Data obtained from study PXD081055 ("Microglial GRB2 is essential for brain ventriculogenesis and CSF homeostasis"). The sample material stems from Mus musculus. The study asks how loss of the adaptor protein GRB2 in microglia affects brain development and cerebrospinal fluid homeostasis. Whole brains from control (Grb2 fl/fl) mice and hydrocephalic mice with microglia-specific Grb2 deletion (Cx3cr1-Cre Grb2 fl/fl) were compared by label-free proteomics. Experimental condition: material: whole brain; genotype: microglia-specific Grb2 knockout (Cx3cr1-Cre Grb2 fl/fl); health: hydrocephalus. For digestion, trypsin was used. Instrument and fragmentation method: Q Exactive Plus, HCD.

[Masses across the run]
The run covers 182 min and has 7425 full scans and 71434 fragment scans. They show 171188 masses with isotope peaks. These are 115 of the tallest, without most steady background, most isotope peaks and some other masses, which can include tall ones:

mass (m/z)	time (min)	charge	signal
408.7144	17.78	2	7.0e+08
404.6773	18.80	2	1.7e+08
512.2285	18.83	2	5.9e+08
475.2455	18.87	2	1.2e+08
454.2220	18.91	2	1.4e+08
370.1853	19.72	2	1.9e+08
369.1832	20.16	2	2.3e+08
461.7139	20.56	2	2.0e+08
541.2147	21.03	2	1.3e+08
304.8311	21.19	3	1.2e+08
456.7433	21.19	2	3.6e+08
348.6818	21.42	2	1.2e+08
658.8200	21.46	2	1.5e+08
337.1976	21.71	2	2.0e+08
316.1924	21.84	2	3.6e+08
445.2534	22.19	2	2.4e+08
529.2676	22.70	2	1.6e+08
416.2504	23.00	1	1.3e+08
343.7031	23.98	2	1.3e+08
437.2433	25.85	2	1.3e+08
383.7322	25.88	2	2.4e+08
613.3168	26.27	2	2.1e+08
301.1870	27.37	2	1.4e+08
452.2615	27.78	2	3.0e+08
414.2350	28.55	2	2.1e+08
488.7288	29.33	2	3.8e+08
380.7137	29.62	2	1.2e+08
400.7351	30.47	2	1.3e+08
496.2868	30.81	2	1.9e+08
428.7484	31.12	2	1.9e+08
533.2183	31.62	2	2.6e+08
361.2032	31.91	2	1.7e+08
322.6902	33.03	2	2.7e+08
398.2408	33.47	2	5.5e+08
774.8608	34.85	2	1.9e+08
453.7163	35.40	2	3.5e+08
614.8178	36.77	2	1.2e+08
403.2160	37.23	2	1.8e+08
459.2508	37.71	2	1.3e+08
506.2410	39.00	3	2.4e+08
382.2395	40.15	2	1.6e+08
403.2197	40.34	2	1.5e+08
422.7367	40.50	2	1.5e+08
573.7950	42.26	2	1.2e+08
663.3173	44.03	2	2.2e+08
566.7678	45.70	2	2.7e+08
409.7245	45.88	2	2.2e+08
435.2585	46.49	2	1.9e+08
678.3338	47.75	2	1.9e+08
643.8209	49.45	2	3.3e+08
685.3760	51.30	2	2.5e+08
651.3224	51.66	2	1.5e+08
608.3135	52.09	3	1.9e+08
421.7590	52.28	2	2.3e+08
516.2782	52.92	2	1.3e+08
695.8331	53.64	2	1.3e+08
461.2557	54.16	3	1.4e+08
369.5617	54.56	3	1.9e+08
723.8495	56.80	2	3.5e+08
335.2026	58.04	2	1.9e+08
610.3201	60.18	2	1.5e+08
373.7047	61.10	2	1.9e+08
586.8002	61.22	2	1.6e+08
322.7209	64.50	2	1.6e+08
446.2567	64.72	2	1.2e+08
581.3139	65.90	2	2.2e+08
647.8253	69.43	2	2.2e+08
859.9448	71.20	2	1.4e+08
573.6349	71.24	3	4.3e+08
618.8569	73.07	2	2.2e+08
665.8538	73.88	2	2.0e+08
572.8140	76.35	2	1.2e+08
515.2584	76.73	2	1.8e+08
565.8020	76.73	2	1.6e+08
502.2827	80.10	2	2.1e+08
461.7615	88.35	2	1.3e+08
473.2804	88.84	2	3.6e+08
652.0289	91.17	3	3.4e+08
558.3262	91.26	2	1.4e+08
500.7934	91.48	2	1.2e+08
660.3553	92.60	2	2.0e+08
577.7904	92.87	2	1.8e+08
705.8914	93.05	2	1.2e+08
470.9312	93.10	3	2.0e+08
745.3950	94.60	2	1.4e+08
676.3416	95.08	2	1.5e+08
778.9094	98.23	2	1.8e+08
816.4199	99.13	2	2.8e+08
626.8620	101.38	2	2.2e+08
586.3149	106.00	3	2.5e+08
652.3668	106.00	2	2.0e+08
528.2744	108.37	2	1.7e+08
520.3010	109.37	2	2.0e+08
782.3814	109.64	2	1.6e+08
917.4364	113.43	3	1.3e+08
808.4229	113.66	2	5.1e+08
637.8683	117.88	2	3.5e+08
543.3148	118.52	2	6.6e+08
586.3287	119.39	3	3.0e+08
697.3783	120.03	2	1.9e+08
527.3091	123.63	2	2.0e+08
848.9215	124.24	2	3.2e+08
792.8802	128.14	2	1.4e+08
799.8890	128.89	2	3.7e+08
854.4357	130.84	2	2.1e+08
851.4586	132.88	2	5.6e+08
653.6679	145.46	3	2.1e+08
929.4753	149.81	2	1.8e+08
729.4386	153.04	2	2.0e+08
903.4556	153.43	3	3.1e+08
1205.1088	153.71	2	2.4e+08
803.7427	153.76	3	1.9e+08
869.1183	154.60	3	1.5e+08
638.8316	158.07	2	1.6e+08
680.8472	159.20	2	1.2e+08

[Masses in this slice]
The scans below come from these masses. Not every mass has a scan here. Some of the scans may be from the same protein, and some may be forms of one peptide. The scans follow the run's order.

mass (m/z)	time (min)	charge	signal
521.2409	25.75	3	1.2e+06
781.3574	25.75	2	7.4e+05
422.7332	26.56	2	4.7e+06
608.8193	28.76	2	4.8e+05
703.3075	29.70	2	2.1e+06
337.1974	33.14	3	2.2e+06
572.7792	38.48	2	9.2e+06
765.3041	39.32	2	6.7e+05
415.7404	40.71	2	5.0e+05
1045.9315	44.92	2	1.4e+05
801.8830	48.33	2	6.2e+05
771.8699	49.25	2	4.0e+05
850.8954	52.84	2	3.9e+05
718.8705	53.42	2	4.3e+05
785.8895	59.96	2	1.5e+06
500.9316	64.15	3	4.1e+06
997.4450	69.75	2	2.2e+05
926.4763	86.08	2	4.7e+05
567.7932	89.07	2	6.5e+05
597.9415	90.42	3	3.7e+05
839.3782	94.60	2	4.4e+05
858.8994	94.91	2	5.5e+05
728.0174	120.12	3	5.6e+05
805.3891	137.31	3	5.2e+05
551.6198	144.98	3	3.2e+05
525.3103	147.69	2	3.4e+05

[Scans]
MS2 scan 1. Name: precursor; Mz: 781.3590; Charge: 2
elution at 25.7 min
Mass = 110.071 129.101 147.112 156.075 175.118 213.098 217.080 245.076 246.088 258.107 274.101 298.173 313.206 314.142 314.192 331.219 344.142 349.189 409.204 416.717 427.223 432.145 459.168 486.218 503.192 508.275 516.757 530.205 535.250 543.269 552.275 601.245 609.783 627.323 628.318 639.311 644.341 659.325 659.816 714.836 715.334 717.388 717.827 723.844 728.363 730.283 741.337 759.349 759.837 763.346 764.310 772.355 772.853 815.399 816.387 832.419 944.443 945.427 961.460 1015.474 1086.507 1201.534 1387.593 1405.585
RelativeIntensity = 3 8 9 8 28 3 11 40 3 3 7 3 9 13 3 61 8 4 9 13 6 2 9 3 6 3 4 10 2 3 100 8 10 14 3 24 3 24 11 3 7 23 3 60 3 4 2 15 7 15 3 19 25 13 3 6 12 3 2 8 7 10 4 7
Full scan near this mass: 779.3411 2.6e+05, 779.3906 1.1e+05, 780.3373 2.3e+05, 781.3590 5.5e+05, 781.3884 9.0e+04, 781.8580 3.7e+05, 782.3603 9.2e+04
Peak identities:
175.118 y1 +R
331.219 y2 +R
644.341 y5 +PTD
832.419 y7 +ST
416.717 y7++
961.460 y8 +E
516.757 y9++ +A
552.275 y10++ +A
609.783 y11++ +D
659.325 y12++ +V
723.844 y13++ +E
245.076 b2 +DE
344.142 b3 +V
459.168 b4 +D
530.205 b5 +A
601.245 b6 +A
730.283 b7 +E
1387.593 b13
313.206 y2-H2O
314.192 y2-NH3
627.323 y5-NH3
728.363 y6-NH3
815.399 y7-NH3
944.443 y8-NH3
1015.474 y9-NH3
1086.507 y10-NH3
543.269 y10-H2O++
1201.534 y11-NH3
714.836 y13-H2O++
715.334 y13-NH3++
217.080 a2
772.355 precursor-H2O++
772.853 precursor-NH3++
258.107 internal DAA
Proposed peptide: DEVDAAESTPTDRR (0.99)

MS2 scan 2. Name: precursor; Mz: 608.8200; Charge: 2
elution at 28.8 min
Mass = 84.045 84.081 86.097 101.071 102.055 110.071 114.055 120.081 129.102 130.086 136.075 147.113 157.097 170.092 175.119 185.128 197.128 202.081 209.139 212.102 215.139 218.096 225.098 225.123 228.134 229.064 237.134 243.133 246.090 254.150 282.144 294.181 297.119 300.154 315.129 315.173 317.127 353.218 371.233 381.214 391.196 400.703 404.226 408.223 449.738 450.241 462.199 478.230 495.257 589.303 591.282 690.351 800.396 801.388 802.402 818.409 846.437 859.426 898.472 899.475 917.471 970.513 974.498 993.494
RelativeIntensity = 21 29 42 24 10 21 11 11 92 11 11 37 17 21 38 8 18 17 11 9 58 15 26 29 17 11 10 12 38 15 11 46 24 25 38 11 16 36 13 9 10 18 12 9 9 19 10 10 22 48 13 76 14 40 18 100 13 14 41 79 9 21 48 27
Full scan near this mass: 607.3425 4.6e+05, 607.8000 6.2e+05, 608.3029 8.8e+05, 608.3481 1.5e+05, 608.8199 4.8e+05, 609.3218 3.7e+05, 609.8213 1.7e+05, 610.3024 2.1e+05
Peak identities:
175.119 y1 +R
404.226 y3 +TQ
589.303 y5 +GQ
690.351 y6 +T
818.409 y7 +Q
917.471 y8 +V
974.498 y9 +G
243.133 b2 +EL
300.154 b3 +G
800.396 y7-H2O
801.388 y7-NH3
400.703 y7-H2O++
899.475 y8-H2O
450.241 y8-H2O++
225.123 b2-H2O
282.144 b3-H2O
381.214 b4-H2O
102.055 a1
215.139 a2
129.102 internal GV-CO
157.097 internal GV
228.134 internal VQ
84.045 imm. E-H2O
86.097 imm. L/I
101.071 imm. Q
Proposed peptide: ELGVQTGQTQR (0.99)

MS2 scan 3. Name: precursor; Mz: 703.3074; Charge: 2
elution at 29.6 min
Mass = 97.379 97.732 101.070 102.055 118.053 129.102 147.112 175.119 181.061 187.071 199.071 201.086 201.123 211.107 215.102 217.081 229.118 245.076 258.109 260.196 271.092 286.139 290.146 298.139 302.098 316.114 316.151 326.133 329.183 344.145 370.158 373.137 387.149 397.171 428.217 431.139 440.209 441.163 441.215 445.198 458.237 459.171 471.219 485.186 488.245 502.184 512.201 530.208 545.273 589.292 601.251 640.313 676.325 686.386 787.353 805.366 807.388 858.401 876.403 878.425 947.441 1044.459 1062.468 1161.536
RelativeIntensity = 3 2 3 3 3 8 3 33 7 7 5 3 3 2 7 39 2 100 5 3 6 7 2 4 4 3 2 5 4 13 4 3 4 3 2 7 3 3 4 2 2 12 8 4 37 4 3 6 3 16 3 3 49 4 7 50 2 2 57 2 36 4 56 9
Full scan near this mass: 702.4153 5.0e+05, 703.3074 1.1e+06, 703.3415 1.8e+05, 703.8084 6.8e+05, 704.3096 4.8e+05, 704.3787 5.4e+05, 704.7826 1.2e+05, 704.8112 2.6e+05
Relative to scan 1, the neutral mass is about 156.10 Da lighter. The peaks in common include that scan's b2, b3, b4, b5, b6 and y1. Shifted by that mass: scan 1's y5 to 488.245 (y4 here), y7 to 676.325 (y6 here), y8 to 805.366 (y7 here).
Peak identities:
175.119 y1 +R
290.146 y2 +D
488.245 y4 +PT
589.292 y5 +T
676.325 y6 +S
805.366 y7 +E
876.403 y8 +A
947.441 y9 +A
1062.468 y10 +D
1161.536 y11 +V
245.076 b2 +DE
344.145 b3 +V
459.171 b4 +D
530.208 b5 +A
601.251 b6 +A
471.219 y4-NH3
787.353 y7-H2O
858.401 y8-H2O
1044.459 y10-H2O
326.133 b3-H2O
441.163 b4-H2O
512.201 b5-H2O
217.081 a2
316.151 a3
187.071 internal DA
201.086 internal AE
201.123 internal EV-CO
211.107 internal EV-H2O
215.102 internal VD
229.118 internal EV
258.109 internal DAA
286.139 internal VDA
387.149 internal DAAE
102.055 imm. E
Proposed peptide: DEVDAAESTPTDR (0.99)

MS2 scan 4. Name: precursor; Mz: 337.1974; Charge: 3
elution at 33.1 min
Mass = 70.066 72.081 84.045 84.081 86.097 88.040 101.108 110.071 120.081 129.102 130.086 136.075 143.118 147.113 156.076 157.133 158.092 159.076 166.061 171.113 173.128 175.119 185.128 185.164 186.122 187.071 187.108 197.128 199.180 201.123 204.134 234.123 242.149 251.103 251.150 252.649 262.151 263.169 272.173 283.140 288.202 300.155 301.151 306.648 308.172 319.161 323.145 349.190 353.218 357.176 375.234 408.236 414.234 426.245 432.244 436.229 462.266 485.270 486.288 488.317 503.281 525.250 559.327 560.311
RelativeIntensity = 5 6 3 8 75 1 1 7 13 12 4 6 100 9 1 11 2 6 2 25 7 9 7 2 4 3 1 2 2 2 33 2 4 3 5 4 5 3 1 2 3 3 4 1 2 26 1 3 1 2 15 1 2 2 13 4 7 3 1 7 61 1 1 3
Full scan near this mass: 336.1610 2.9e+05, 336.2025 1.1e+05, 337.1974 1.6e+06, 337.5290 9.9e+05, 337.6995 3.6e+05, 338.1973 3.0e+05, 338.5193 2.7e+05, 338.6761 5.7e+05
Peak identities:
147.113 y1 +K
488.317 y4 +DLL
319.161 b6++
432.244 b8++ +LL
129.102 y1-H2O
130.086 y1-NH3
357.176 internal QDL
84.045 imm. Q-NH3
84.081 imm. K-NH3
86.097 imm. L/I
88.040 imm. D
101.108 imm. K
110.071 imm. H
Proposed peptide: HAKGQDLLK (0.35)

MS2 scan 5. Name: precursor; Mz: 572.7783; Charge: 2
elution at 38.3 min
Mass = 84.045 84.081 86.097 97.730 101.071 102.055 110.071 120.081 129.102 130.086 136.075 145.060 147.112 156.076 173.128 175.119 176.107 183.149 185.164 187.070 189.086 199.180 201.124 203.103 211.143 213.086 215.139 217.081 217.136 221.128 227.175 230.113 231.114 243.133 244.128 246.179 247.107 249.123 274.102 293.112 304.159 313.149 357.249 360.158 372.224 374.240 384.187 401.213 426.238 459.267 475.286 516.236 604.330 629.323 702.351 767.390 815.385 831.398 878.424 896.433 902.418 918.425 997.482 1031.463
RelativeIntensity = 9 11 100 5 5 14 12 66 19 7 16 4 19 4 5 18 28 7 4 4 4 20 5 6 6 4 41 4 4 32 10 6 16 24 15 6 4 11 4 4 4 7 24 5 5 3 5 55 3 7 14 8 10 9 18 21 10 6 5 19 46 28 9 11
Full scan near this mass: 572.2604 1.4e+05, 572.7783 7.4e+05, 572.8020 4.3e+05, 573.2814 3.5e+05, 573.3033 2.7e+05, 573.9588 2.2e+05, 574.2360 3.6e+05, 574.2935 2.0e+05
Peak identities:
175.119 y1 +R
304.159 y2 +E
401.213 y3 +P
815.385 y7
902.418 y8 +S
1031.463 y9 +E
243.133 b2 +IE
384.187 y3-NH3
215.139 a2
274.102 internal ESG
84.045 imm. E-H2O
86.097 imm. L/I
102.055 imm. E
Proposed peptide: IESGELDPER (0.99)
Probably mixed in: LLSEGADVNAR, 2+, precursor 572.80. Ions: b2 227.175, y4 459.267, y7 702.351, y8 831.398, y9 918.425

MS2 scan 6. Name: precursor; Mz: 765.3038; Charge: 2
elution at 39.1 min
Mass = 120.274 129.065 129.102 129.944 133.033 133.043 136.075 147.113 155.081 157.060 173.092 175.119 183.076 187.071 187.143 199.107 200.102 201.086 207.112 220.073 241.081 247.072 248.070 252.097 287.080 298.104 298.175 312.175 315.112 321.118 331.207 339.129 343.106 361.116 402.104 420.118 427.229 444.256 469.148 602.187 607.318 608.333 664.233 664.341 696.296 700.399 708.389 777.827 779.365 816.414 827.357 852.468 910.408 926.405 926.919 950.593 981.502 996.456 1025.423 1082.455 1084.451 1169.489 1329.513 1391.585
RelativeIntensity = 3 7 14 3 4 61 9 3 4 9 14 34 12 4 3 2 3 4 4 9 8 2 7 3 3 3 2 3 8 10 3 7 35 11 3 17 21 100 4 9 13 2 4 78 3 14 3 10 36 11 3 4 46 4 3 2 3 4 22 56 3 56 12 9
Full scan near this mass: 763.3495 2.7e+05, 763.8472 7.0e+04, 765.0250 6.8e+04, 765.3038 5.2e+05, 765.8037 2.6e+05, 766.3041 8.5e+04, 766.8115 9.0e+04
Peak identities:
175.119 y1 +R
331.207 y3 +GV
444.256 y4 +P(+15.99)
607.318 y5 +Y
664.341 y6 +G
779.365 y7 +D
910.408 y8 +M
1025.423 y9 +D
1082.455 y10 +G
1169.489 y11 +S
1329.513 y12 +C(+57.02)
201.086 b2 +EA
361.116 b3 +C(+57.02)
427.229 y4-NH3
183.076 b2-H2O
343.106 b3-H2O
602.187 b6-H2O
173.092 a2
220.073 internal C(+57.02)S-CO
247.072 internal DM
248.070 internal C(+57.02)S
420.118 internal C(+57.02)SGD
133.043 imm. C(cam)
136.075 imm. Y
Proposed peptide: EAC(+57.02)SGDMDGYP(+15.99)GVR (0.99)

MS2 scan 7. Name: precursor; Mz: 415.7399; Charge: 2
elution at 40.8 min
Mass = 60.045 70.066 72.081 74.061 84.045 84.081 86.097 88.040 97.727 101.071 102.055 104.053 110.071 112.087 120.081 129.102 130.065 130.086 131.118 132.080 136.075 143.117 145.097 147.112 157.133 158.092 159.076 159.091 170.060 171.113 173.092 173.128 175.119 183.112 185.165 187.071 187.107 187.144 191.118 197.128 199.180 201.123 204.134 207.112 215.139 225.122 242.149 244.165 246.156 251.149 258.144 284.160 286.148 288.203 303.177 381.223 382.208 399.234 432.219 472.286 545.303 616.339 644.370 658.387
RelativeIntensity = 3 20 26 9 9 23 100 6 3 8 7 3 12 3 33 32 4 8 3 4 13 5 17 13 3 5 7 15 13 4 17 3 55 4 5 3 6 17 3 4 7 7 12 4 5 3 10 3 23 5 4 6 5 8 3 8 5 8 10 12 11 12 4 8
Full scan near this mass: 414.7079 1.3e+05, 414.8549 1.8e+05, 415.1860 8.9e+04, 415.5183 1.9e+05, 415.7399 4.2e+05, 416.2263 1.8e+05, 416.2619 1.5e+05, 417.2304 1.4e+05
Peak identities:
175.119 y1 +R
246.156 y2 +A
432.219 y4 +AD
545.303 y5 +L
658.387 y6 +L
173.092 b2 +TA
158.092 y1-NH3
74.061 a1
145.097 a2
86.097 imm. L/I
88.040 imm. D
112.087 imm. R-NH3
Proposed peptide: TALLADAR (0.99)

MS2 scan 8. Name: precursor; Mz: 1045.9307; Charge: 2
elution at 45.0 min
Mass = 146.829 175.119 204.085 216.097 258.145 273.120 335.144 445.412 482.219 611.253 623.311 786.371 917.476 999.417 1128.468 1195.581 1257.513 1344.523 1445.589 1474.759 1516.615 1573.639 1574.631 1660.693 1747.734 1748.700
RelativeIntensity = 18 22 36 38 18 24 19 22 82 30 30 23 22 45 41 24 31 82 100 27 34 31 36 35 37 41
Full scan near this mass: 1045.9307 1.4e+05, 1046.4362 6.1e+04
Peak identities:
175.119 y1 +R
335.144 y2 +C(+57.02)
482.219 y3 +F
611.253 y4 +E
999.417 y8
1128.468 y9 +E
1257.513 y10 +E
1344.523 y11 +S
1445.589 y12 +T
1516.615 y13 +A
1573.639 y14 +G
1660.693 y15 +S
1747.734 y16 +S
216.097 b2 +NT
273.120 b3 +G
1574.631 y14 M+1
Proposed peptide: NTGASSGATSEESTEAEFC(+57.02)R (0.99)

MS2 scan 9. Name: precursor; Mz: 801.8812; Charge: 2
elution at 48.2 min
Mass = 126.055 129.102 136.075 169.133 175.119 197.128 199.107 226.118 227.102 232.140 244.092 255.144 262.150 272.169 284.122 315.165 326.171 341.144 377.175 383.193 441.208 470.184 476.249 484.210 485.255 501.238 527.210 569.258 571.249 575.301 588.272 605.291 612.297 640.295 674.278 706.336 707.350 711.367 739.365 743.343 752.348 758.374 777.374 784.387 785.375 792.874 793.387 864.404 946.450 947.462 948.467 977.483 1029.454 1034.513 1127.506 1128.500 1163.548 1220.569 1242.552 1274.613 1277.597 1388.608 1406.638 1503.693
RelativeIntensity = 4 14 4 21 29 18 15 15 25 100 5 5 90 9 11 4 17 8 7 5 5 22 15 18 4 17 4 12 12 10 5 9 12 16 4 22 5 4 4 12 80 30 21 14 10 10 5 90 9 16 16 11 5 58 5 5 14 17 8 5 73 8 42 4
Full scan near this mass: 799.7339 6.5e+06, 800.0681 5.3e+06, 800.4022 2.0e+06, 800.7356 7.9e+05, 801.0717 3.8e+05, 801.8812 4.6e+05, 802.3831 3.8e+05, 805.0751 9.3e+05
Peak identities:
175.119 y1 +R
262.150 y2 +S
377.175 y3 +D
476.249 y4 +V
605.291 y5 +E
706.336 y6 +T
777.374 y7 +A
864.404 y8 +S
977.483 y9 +I
1034.513 y10 +G
1163.548 y11 +E
1220.569 y12 +G
1277.597 y13 +G
1406.638 y14 +E
1503.693 y15 +P
752.348 y15++
197.128 b2 +VP
326.171 b3 +E
383.193 b4 +G
569.258 b6 +GE
739.365 b8 +GI
1127.506 b12
588.272 y5-NH3
1388.608 y14-H2O
743.343 y15-H2O++
169.133 a2
711.367 a8
792.874 precursor-H2O++
199.107 internal PE-CO
227.102 internal PE
244.092 internal EGG
284.122 internal PEG
341.144 internal PEGG
470.184 internal PEGGE
527.210 internal PEGGEG
1128.500 b12 M+1
Proposed peptide: VPEGGEGISATEVDSR (0.99)

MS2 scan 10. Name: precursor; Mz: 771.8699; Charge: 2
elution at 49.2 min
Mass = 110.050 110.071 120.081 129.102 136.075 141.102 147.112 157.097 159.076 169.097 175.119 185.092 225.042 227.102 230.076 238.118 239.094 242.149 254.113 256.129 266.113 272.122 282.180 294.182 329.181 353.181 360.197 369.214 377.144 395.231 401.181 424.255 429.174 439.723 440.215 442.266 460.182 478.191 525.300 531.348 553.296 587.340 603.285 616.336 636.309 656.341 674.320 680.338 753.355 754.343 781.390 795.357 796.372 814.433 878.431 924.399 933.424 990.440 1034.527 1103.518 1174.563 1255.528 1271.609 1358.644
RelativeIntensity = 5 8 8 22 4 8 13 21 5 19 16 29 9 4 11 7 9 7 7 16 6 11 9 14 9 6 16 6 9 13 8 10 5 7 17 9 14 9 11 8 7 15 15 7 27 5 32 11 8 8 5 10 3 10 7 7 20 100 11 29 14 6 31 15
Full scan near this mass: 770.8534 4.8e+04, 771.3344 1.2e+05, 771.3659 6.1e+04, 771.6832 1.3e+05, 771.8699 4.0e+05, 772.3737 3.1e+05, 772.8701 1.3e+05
Peak identities:
175.119 y1 +R
360.197 y3 +AN
603.285 y6 +GAD
674.320 y7 +A
933.424 y9 +C(+57.02)V
990.440 y10 +G
1103.518 y11 +I
1174.563 y12 +A
1271.609 y13 +P
636.309 y13++
1358.644 y14 +S
185.092 b2 +SP
272.122 b3 +S
440.215 b5 +PA
553.296 b6 +I
254.113 b3-H2O
157.097 a2
525.300 a6
141.102 internal PA-CO
169.097 internal PA
238.118 internal SPA-H2O
242.149 internal AIG
256.129 internal SPA
282.180 internal PAI
353.181 internal PSPA
369.214 internal SPAI
Proposed peptide: SPSPAIGC(+57.02)VAGADANR (0.99)

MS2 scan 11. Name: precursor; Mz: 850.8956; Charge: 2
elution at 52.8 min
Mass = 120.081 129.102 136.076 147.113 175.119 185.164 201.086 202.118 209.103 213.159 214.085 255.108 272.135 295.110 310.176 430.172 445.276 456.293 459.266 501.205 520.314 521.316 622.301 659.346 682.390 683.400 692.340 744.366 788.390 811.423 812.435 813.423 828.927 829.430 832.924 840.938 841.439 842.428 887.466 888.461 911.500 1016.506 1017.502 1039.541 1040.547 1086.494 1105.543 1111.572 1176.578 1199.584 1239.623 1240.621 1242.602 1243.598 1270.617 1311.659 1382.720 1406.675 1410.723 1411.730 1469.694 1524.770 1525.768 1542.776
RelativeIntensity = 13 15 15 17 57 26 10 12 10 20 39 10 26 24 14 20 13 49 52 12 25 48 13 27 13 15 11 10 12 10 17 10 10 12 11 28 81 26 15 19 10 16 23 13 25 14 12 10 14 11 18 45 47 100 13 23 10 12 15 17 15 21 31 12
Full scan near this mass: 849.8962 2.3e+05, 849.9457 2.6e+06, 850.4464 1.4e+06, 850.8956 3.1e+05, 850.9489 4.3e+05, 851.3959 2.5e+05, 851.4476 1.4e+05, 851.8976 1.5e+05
Peak identities:
147.113 y1 +K
445.276 y4 +LQG
1105.543 y11
1176.578 y12 +A
1406.675 y14 +ET
295.110 b2 +FM(+15.99)
129.102 y1-H2O
120.081 imm. F
Proposed peptide: FM(+15.99)ETADSNSASVLQGK (0.90)

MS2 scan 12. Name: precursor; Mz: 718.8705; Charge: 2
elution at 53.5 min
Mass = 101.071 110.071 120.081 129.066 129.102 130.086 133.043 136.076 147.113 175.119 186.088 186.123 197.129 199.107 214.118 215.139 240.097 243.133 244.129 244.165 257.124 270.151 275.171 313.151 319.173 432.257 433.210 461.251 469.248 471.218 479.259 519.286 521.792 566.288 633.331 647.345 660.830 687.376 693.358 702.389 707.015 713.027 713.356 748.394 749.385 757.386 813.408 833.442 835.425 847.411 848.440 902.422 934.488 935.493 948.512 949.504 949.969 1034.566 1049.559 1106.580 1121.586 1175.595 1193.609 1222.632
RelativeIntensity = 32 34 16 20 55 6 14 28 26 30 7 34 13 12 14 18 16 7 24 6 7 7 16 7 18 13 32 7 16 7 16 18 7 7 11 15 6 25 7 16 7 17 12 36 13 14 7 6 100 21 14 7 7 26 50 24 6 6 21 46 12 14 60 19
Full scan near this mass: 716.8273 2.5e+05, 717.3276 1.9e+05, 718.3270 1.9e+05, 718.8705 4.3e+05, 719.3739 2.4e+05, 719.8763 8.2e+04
Peak identities:
175.119 y1 +R
319.173 y3 +GS
432.257 y4 +L
519.286 y5 +S
647.345 y6 +Q
748.394 y7 +T
835.425 y8 +S
948.512 y9 +L
1049.559 y10 +T
1106.580 y11 +G
1193.609 y12 +S
244.129 b3 +SGV
1175.595 b13
313.151 b4-H2O
471.218 b6-H2O
101.071 imm. Q
Proposed peptide: SGVSGTLSTQSLGSR (0.99)

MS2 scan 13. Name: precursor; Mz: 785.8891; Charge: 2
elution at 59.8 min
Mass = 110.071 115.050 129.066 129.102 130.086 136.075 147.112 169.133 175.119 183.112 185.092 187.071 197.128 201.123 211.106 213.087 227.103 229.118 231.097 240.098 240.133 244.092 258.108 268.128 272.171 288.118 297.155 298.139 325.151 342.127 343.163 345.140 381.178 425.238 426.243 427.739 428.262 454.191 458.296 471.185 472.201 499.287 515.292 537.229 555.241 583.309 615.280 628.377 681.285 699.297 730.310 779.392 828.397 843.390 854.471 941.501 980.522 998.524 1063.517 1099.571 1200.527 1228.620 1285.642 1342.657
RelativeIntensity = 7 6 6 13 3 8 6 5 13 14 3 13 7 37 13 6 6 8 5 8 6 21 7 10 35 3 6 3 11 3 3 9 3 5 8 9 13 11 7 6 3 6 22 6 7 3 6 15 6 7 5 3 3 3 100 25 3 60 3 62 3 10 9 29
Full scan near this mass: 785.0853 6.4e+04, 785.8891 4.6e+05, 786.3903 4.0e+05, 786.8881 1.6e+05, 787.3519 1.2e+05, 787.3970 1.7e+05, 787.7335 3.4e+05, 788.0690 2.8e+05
Peak identities:
175.119 y1 +R
272.171 y2 +P
428.262 y4 +GV
515.292 y5 +S
628.377 y6 +L
854.471 y8 +PE
427.739 y8++
941.501 y9 +S
998.524 y10 +G
1099.571 y11 +T
1228.620 y12 +E
1285.642 y13 +G
1342.657 y14 +G
229.118 b2 +EV
343.163 b4 +GG
472.201 b5 +E
1200.527 b13
980.522 y10-H2O
211.106 b2-H2O
268.128 b3-H2O
325.151 b4-H2O
454.191 b5-H2O
555.241 b6-H2O
699.297 b8-H2O
201.123 a2
115.050 internal GG
169.133 internal VP-CO
185.092 internal SP
187.071 internal GE
197.128 internal VP
213.087 internal ET-H2O
227.103 internal PE
231.097 internal ET
244.092 internal GGE
288.118 internal GET
345.140 internal GGET
583.309 internal PELSGV
Proposed peptide: EVGGETGSPELSGVPR (0.99)

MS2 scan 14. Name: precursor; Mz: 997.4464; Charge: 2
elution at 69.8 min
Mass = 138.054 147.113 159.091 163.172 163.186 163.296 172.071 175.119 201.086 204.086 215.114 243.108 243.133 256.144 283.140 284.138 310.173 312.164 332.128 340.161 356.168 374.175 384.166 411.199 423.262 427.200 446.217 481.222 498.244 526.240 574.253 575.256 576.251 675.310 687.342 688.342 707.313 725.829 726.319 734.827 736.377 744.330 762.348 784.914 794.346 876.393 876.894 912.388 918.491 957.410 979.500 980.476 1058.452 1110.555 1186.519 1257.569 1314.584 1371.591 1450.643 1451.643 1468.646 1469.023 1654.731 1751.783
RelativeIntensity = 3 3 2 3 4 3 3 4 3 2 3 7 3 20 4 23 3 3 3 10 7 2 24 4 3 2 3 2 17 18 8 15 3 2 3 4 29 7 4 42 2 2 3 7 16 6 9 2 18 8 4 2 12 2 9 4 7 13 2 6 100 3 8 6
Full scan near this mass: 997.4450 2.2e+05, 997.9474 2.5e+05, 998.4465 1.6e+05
Peak identities:
175.119 y1 +R
707.313 y6
794.346 y7 +S
957.410 y8 +Y
1058.452 y9 +T
1186.519 y10 +Q
1314.584 y12 +GA
1371.591 y13 +G
1468.646 y14 +P
734.827 y14++
1654.731 y15 +W
1751.783 y16 +P
876.393 y16++
172.071 b3 +GGG
243.108 b4 +A
340.161 b5 +P
526.240 b6 +W
1450.643 y14-H2O
725.829 y14-H2O++
726.319 y14-NH3++
215.114 a4
312.164 a5
498.244 a6
256.144 internal PW-CO
283.140 internal GGAP
284.138 internal PW
411.199 internal PGGAQ
159.091 imm. W
876.894 y16++ M+1
Proposed peptide: GGGAPWPGGAQTYSPSSTC(+57.02)R (0.99)

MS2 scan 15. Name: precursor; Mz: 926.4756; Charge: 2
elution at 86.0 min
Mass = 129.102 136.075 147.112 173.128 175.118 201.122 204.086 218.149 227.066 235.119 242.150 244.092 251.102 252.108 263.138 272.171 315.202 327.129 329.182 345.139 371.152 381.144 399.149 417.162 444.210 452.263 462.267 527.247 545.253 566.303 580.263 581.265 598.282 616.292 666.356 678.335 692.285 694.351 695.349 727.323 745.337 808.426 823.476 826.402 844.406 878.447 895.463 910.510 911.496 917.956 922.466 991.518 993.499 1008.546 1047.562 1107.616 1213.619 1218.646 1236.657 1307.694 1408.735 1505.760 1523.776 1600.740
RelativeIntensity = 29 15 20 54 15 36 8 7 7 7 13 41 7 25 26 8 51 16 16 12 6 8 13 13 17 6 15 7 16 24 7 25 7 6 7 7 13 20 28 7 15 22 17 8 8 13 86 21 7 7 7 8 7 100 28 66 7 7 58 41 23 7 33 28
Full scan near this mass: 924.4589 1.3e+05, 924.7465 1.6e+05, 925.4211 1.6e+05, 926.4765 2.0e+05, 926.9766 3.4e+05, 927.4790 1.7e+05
Peak identities:
147.112 y1 +K
218.149 y2 +A
315.202 y3 +P
452.263 y4 +H
566.303 y5 +N
695.349 y6 +E
808.426 y7 +L
895.463 y8 +S
1008.546 y9 +L
1107.616 y10 +V
1236.657 y11 +E
1307.694 y12 +A
1408.735 y13 +T
1523.776 y14 +D
201.122 b2 +SL
329.182 b3 +Q
444.210 b4 +D
545.253 b5 +T
616.292 b6 +A
745.337 b7 +E
844.406 b8 +V
129.102 y1-H2O
878.447 y8-NH3
991.518 y9-NH3
1218.646 y11-H2O
1505.760 y14-H2O
527.247 b5-H2O
598.282 b6-H2O
727.323 b7-H2O
173.128 a2
917.956 precursor-NH3++
235.119 internal HP
242.150 internal LQ
244.092 internal QD
252.108 internal NH
327.129 internal QDT-H2O
345.139 internal QDT
417.162 internal DTAE
Proposed peptide: SLQDTAEVLSLENHPAK (0.99)

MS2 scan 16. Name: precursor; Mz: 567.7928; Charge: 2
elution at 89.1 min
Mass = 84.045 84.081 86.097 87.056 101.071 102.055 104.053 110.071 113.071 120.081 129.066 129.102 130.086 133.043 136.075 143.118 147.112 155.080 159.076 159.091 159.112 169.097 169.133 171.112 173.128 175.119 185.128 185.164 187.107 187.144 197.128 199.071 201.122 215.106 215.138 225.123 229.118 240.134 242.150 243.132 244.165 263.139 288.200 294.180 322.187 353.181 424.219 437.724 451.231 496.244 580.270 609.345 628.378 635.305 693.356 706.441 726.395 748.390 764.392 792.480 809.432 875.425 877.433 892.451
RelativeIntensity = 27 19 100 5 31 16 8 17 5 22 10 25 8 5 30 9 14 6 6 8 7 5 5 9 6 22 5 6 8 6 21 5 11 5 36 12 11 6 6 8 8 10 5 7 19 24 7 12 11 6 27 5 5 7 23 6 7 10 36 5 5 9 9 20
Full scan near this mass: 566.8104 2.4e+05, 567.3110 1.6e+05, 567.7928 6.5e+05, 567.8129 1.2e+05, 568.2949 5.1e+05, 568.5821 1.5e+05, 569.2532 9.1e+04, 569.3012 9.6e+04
Peak identities:
147.112 y1 +K
635.305 y5
748.390 y6 +L
877.433 y7 +E
159.076 b2 +AS
129.102 y1-H2O
130.086 y1-NH3
240.134 b3-H2O
84.045 imm. E-H2O
84.081 imm. K-NH3
86.097 imm. L/I
102.055 imm. E
104.053 imm. M
Proposed peptide: ASVELLDEMK (0.75)

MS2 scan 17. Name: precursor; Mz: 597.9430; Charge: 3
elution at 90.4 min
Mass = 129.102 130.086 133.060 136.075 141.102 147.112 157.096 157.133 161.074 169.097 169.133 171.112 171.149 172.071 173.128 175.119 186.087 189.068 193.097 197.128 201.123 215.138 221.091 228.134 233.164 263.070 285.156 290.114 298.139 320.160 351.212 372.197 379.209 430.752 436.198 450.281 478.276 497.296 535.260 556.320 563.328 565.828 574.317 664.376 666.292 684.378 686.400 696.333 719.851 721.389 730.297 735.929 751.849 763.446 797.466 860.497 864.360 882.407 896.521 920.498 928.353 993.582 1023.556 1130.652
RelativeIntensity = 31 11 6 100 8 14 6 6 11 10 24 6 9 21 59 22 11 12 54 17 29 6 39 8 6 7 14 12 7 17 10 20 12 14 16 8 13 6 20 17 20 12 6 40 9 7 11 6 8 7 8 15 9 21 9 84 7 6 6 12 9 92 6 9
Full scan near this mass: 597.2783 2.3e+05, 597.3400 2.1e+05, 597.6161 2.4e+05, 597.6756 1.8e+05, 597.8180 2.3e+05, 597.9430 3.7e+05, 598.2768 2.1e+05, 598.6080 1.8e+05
Peak identities:
147.112 y1 +K
574.317 y5
721.389 y6 +F
751.849 y13++
189.068 b2 +GM
290.114 b3 +T
666.292 b12++
129.102 y1-H2O
130.086 y1-NH3
201.123 y2-NH3
719.851 y13-CH4SO++
161.074 a2
Proposed peptide: GMTPAEAEM(+15.99)HFLENAK (0.90)
Probably mixed in: GNYPVTGLAFR, 2+, precursor 597.82. Ions: b2 172.071, y1 175.119, y5 563.328, y6 664.376, y7 763.446, y8 860.497, y9 1023.556

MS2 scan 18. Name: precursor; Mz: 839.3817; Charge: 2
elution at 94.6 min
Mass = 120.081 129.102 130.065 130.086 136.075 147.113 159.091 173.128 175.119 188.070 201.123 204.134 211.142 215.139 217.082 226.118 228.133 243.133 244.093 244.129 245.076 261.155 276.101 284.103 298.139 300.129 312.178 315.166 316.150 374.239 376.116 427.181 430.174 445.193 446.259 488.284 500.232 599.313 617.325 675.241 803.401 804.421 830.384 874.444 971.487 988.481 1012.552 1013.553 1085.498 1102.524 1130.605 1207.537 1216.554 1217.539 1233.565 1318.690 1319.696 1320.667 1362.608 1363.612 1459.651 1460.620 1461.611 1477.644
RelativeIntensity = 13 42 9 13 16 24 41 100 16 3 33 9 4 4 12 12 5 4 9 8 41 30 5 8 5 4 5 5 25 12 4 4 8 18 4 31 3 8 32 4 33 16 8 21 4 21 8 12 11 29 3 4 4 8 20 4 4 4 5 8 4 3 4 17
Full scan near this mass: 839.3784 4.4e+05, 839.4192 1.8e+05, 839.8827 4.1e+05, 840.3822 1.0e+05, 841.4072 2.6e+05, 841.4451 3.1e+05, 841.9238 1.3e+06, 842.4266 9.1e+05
Peak identities:
147.113 y1 +K
261.155 y2 +N
374.239 y3 +L
488.284 y4 +N
617.325 y5 +E
803.401 y6 +W
874.444 y7 +A
988.481 y8 +N
1102.524 y9 +N
1233.565 y10 +M
1362.608 y11 +E
1477.644 y12 +D
201.123 b2 +SI
316.150 b3 +D
445.193 b4 +E
129.102 y1-H2O
130.086 y1-NH3
244.129 y2-NH3
599.313 y5-H2O
1085.498 y9-NH3
1460.620 y12-NH3
298.139 b3-H2O
427.181 b4-H2O
173.128 a2
217.082 internal DE-CO
228.133 internal NL
244.093 internal EN
245.076 internal DE
300.129 internal NNA
376.116 internal DEM
430.174 internal WEN
159.091 imm. W
Proposed peptide: SIDEMNNAWENLNK (0.99)

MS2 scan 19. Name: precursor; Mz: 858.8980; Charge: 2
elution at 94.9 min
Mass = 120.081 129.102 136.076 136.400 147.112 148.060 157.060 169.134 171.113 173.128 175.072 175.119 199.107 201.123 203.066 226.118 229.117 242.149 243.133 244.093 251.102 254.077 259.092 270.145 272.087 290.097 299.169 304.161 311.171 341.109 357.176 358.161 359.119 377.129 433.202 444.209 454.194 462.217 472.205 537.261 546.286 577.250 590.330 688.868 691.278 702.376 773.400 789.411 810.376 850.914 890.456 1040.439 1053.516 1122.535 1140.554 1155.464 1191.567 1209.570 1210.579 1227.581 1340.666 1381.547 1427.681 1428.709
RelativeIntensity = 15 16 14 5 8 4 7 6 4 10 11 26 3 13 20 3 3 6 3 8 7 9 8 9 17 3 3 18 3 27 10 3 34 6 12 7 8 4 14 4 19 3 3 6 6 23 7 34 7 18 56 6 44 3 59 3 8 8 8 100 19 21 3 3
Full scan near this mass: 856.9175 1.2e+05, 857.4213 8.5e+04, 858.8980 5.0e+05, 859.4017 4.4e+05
Peak identities:
175.119 y1 +R
304.161 y2 +E
433.202 y3 +E
546.286 y4 +L
702.376 y6 +GV
789.411 y7 +S
890.456 y8 +T
1053.516 y9 +Y
1140.554 y10 +S
1227.581 y11 +S
1340.666 y12 +L
203.066 b2 +DS
290.097 b3 +S
377.129 b4 +S
577.250 b6 +LS
1122.535 y10-H2O
1209.570 y11-H2O
272.087 b3-H2O
359.119 b4-H2O
472.205 b5-H2O
175.072 a2
173.128 internal SL-CO
201.123 internal SL
243.133 internal LE
251.102 internal SY
259.092 internal EE
136.076 imm. Y
1210.579 y11-H2O M+1
Proposed peptide: DSSSLSSYTSGVLEER (0.99)

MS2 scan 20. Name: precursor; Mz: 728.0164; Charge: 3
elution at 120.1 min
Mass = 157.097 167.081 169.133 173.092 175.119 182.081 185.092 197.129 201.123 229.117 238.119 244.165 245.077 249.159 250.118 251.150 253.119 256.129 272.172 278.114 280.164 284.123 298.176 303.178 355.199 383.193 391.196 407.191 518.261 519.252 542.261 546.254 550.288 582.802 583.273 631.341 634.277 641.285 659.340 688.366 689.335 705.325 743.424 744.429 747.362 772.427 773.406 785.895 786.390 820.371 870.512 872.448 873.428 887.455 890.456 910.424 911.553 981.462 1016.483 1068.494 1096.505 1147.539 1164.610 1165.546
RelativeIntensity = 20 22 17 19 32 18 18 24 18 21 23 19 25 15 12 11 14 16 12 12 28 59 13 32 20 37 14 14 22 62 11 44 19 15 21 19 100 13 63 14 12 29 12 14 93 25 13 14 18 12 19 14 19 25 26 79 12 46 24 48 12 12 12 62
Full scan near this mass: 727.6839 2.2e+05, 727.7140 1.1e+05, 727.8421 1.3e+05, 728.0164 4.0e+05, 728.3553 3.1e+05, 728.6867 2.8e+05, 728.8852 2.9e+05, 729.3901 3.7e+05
Peak identities: none made
Proposed peptide: unknown

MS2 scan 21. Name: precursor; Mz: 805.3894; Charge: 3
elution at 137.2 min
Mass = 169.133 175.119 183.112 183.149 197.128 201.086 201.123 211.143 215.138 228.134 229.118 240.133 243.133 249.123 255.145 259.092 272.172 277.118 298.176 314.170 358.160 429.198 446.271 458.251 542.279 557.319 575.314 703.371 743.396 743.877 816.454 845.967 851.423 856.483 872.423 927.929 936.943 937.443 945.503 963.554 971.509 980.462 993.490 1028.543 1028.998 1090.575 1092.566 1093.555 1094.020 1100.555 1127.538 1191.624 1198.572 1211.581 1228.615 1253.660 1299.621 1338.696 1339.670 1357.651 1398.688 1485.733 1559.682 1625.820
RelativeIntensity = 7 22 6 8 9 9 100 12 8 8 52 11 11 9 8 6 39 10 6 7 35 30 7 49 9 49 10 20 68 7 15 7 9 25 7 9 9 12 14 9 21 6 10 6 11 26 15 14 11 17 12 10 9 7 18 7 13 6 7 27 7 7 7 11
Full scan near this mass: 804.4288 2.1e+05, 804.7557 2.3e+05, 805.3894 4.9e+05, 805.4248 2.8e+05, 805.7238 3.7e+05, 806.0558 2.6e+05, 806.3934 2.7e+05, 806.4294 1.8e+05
Peak identities:
175.119 y1 +R
272.172 y2 +P
458.251 y3 +W
557.319 y4 +V
743.396 y5 +W
856.483 y6 +L
971.509 y7 +D
1100.555 y8 +E
1228.615 y9 +Q
1357.651 y10 +E
1485.733 y11 +K
872.423 y13++ +EE
936.943 y14++ +E
993.490 y15++ +L
1028.998 y16++ +A
229.118 b2 +DL
358.160 b3 +E
429.198 b4 +A
542.279 b5 +L
255.145 y2-NH3
1211.581 y9-NH3
927.929 y14-H2O++
201.123 a2
201.086 internal EA
215.138 internal LE-CO
243.133 internal LE
259.092 internal EE
314.170 internal LEA
937.443 y14++ M+1
Proposed peptide: DLEALEEEKEQEDLWVWPR (0.99)

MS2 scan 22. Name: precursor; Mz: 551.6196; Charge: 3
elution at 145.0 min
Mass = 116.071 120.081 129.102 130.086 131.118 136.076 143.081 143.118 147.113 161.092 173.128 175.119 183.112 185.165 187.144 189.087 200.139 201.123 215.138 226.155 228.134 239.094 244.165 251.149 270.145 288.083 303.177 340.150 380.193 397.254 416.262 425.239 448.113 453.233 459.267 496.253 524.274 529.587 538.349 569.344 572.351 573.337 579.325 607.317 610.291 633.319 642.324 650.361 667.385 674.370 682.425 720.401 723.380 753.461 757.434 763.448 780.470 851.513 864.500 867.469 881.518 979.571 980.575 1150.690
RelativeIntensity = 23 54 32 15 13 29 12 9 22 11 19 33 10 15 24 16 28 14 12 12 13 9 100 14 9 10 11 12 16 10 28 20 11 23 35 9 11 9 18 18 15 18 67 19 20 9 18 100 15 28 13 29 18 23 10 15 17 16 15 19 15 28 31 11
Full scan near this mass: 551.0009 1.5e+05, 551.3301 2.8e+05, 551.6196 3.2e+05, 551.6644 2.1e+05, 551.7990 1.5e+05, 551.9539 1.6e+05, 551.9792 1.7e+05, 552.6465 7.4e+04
Peak identities:
175.119 y1 +R
538.349 y4 +HLL
667.385 y5 +E
780.470 y6 +L
851.513 y7 +A
979.571 y9 +GA
650.361 y5-NH3
763.448 y6-NH3
980.575 y9 M+1
Proposed peptide: IC(+57.02)DGDLGAALEHLLR (0.90)
Probably mixed in: NIIHELFLTTLDPK, 3+, precursor 551.98. Ions: y1 147.113, b2 228.134, y2 244.165, b5 607.317, y6 674.370, b6 720.401, b7 867.469

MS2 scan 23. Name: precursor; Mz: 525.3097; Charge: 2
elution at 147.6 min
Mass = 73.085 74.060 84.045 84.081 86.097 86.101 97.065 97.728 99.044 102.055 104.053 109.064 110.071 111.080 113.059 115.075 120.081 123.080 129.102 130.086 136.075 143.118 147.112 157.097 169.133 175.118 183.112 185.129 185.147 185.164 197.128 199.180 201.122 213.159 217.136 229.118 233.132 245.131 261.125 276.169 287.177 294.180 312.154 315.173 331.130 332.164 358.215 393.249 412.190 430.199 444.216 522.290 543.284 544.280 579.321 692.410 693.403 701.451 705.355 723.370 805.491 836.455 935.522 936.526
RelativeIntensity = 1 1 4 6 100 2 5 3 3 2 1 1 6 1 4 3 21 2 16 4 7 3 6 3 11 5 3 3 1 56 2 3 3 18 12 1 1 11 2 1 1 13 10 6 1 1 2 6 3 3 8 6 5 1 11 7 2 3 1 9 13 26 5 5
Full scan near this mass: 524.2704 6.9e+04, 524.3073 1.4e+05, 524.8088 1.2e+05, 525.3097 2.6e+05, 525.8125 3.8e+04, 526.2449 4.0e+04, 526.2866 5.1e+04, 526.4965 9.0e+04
Peak identities:
175.118 y1 +R
579.321 y5
692.410 y6 +L
805.491 y7 +L
936.526 y8 +M
245.131 b2 +LM
358.215 b3 +L
217.136 a2
86.097 imm. L/I
104.053 imm. M
120.081 imm. F
Proposed peptide: LMLLGSIFR (0.90)

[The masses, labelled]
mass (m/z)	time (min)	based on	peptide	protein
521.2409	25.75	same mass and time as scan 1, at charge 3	DEVDAAESTPTDRR	Epb41l3
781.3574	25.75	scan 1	DEVDAAESTPTDRR	Epb41l3
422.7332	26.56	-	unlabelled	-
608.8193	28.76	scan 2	ELGVQTGQTQR	Jakmip1
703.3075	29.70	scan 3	DEVDAAESTPTDR	Epb41l3
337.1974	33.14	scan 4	HAKGQDLLK (only a guess)	Epb41, if the peptide is right
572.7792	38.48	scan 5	IESGELDPER	Rab4a
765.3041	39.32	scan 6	EAC(+57.02)SGDMDGYP(+15.99)GVR	Bcan
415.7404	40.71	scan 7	TALLADAR	Jakmip1
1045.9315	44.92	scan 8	NTGASSGATSEESTEAEFC(+57.02)R	Stim1
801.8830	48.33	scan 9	VPEGGEGISATEVDSR	Macf1
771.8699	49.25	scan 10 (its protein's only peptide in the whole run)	SPSPAIGC(+57.02)VAGADANR	Hycc1 (rests on one peptide)
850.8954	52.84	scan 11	FM(+15.99)ETADSNSASVLQGK	Macf1
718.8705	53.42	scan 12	SGVSGTLSTQSLGSR	Gramd1a
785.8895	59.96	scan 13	EVGGETGSPELSGVPR	Bcan
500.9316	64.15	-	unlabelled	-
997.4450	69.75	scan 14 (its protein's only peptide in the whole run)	GGGAPWPGGAQTYSPSSTC(+57.02)R	Mtss2 (rests on one peptide)
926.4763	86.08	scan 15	SLQDTAEVLSLENHPAK	Macf1
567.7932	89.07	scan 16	ASVELLDEMK (uncertain)	Gramd1a, if the peptide is right
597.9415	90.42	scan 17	GMTPAEAEM(+15.99)HFLENAK	Epb41l3
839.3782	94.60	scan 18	SIDEMNNAWENLNK	Macf1
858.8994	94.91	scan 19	DSSSLSSYTSGVLEER	Cdc42ep4
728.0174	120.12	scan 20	unlabelled	-
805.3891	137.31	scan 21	DLEALEEEKEQEDLWVWPR	Bcan
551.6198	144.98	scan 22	IC(+57.02)DGDLGAALEHLLR	Dhx57
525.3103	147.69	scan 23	LMLLGSIFR	Dhx57

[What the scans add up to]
- Scans 1, 3 and 17: 3 peptides of Band 4.1-like protein 3 (Epb41l3, Q9WV92). These scans cover residues 284-299 and 717-730 of its 929 residues.
- Scans 2 and 7: 2 peptides of Janus kinase and microtubule-interacting protein 1 (Jakmip1, Q8BVL9). These scans cover residues 130-137 and 225-235 of its 626 residues.
- Scans 6, 13 and 21: 3 peptides of Brevican core protein (Bcan, Q61361). These scans cover residues 221-234, 456-474 and 539-554 of its 883 residues.
- Scans 9, 11, 15 and 18: 4 peptides of Microtubule-actin cross-linking factor 1, isoforms 1/2/3/4 (Macf1, Q9QXZ0). These scans cover residues 300-315, 738-754, 4141-4156 and 6042-6055 of its 7354 residues.
- Scans 22 and 23: 2 peptides of Putative ATP-dependent RNA helicase DHX57 (Dhx57, Q6P5D3). These scans cover residues 205-219 and 1073-1081 of its 1388 residues.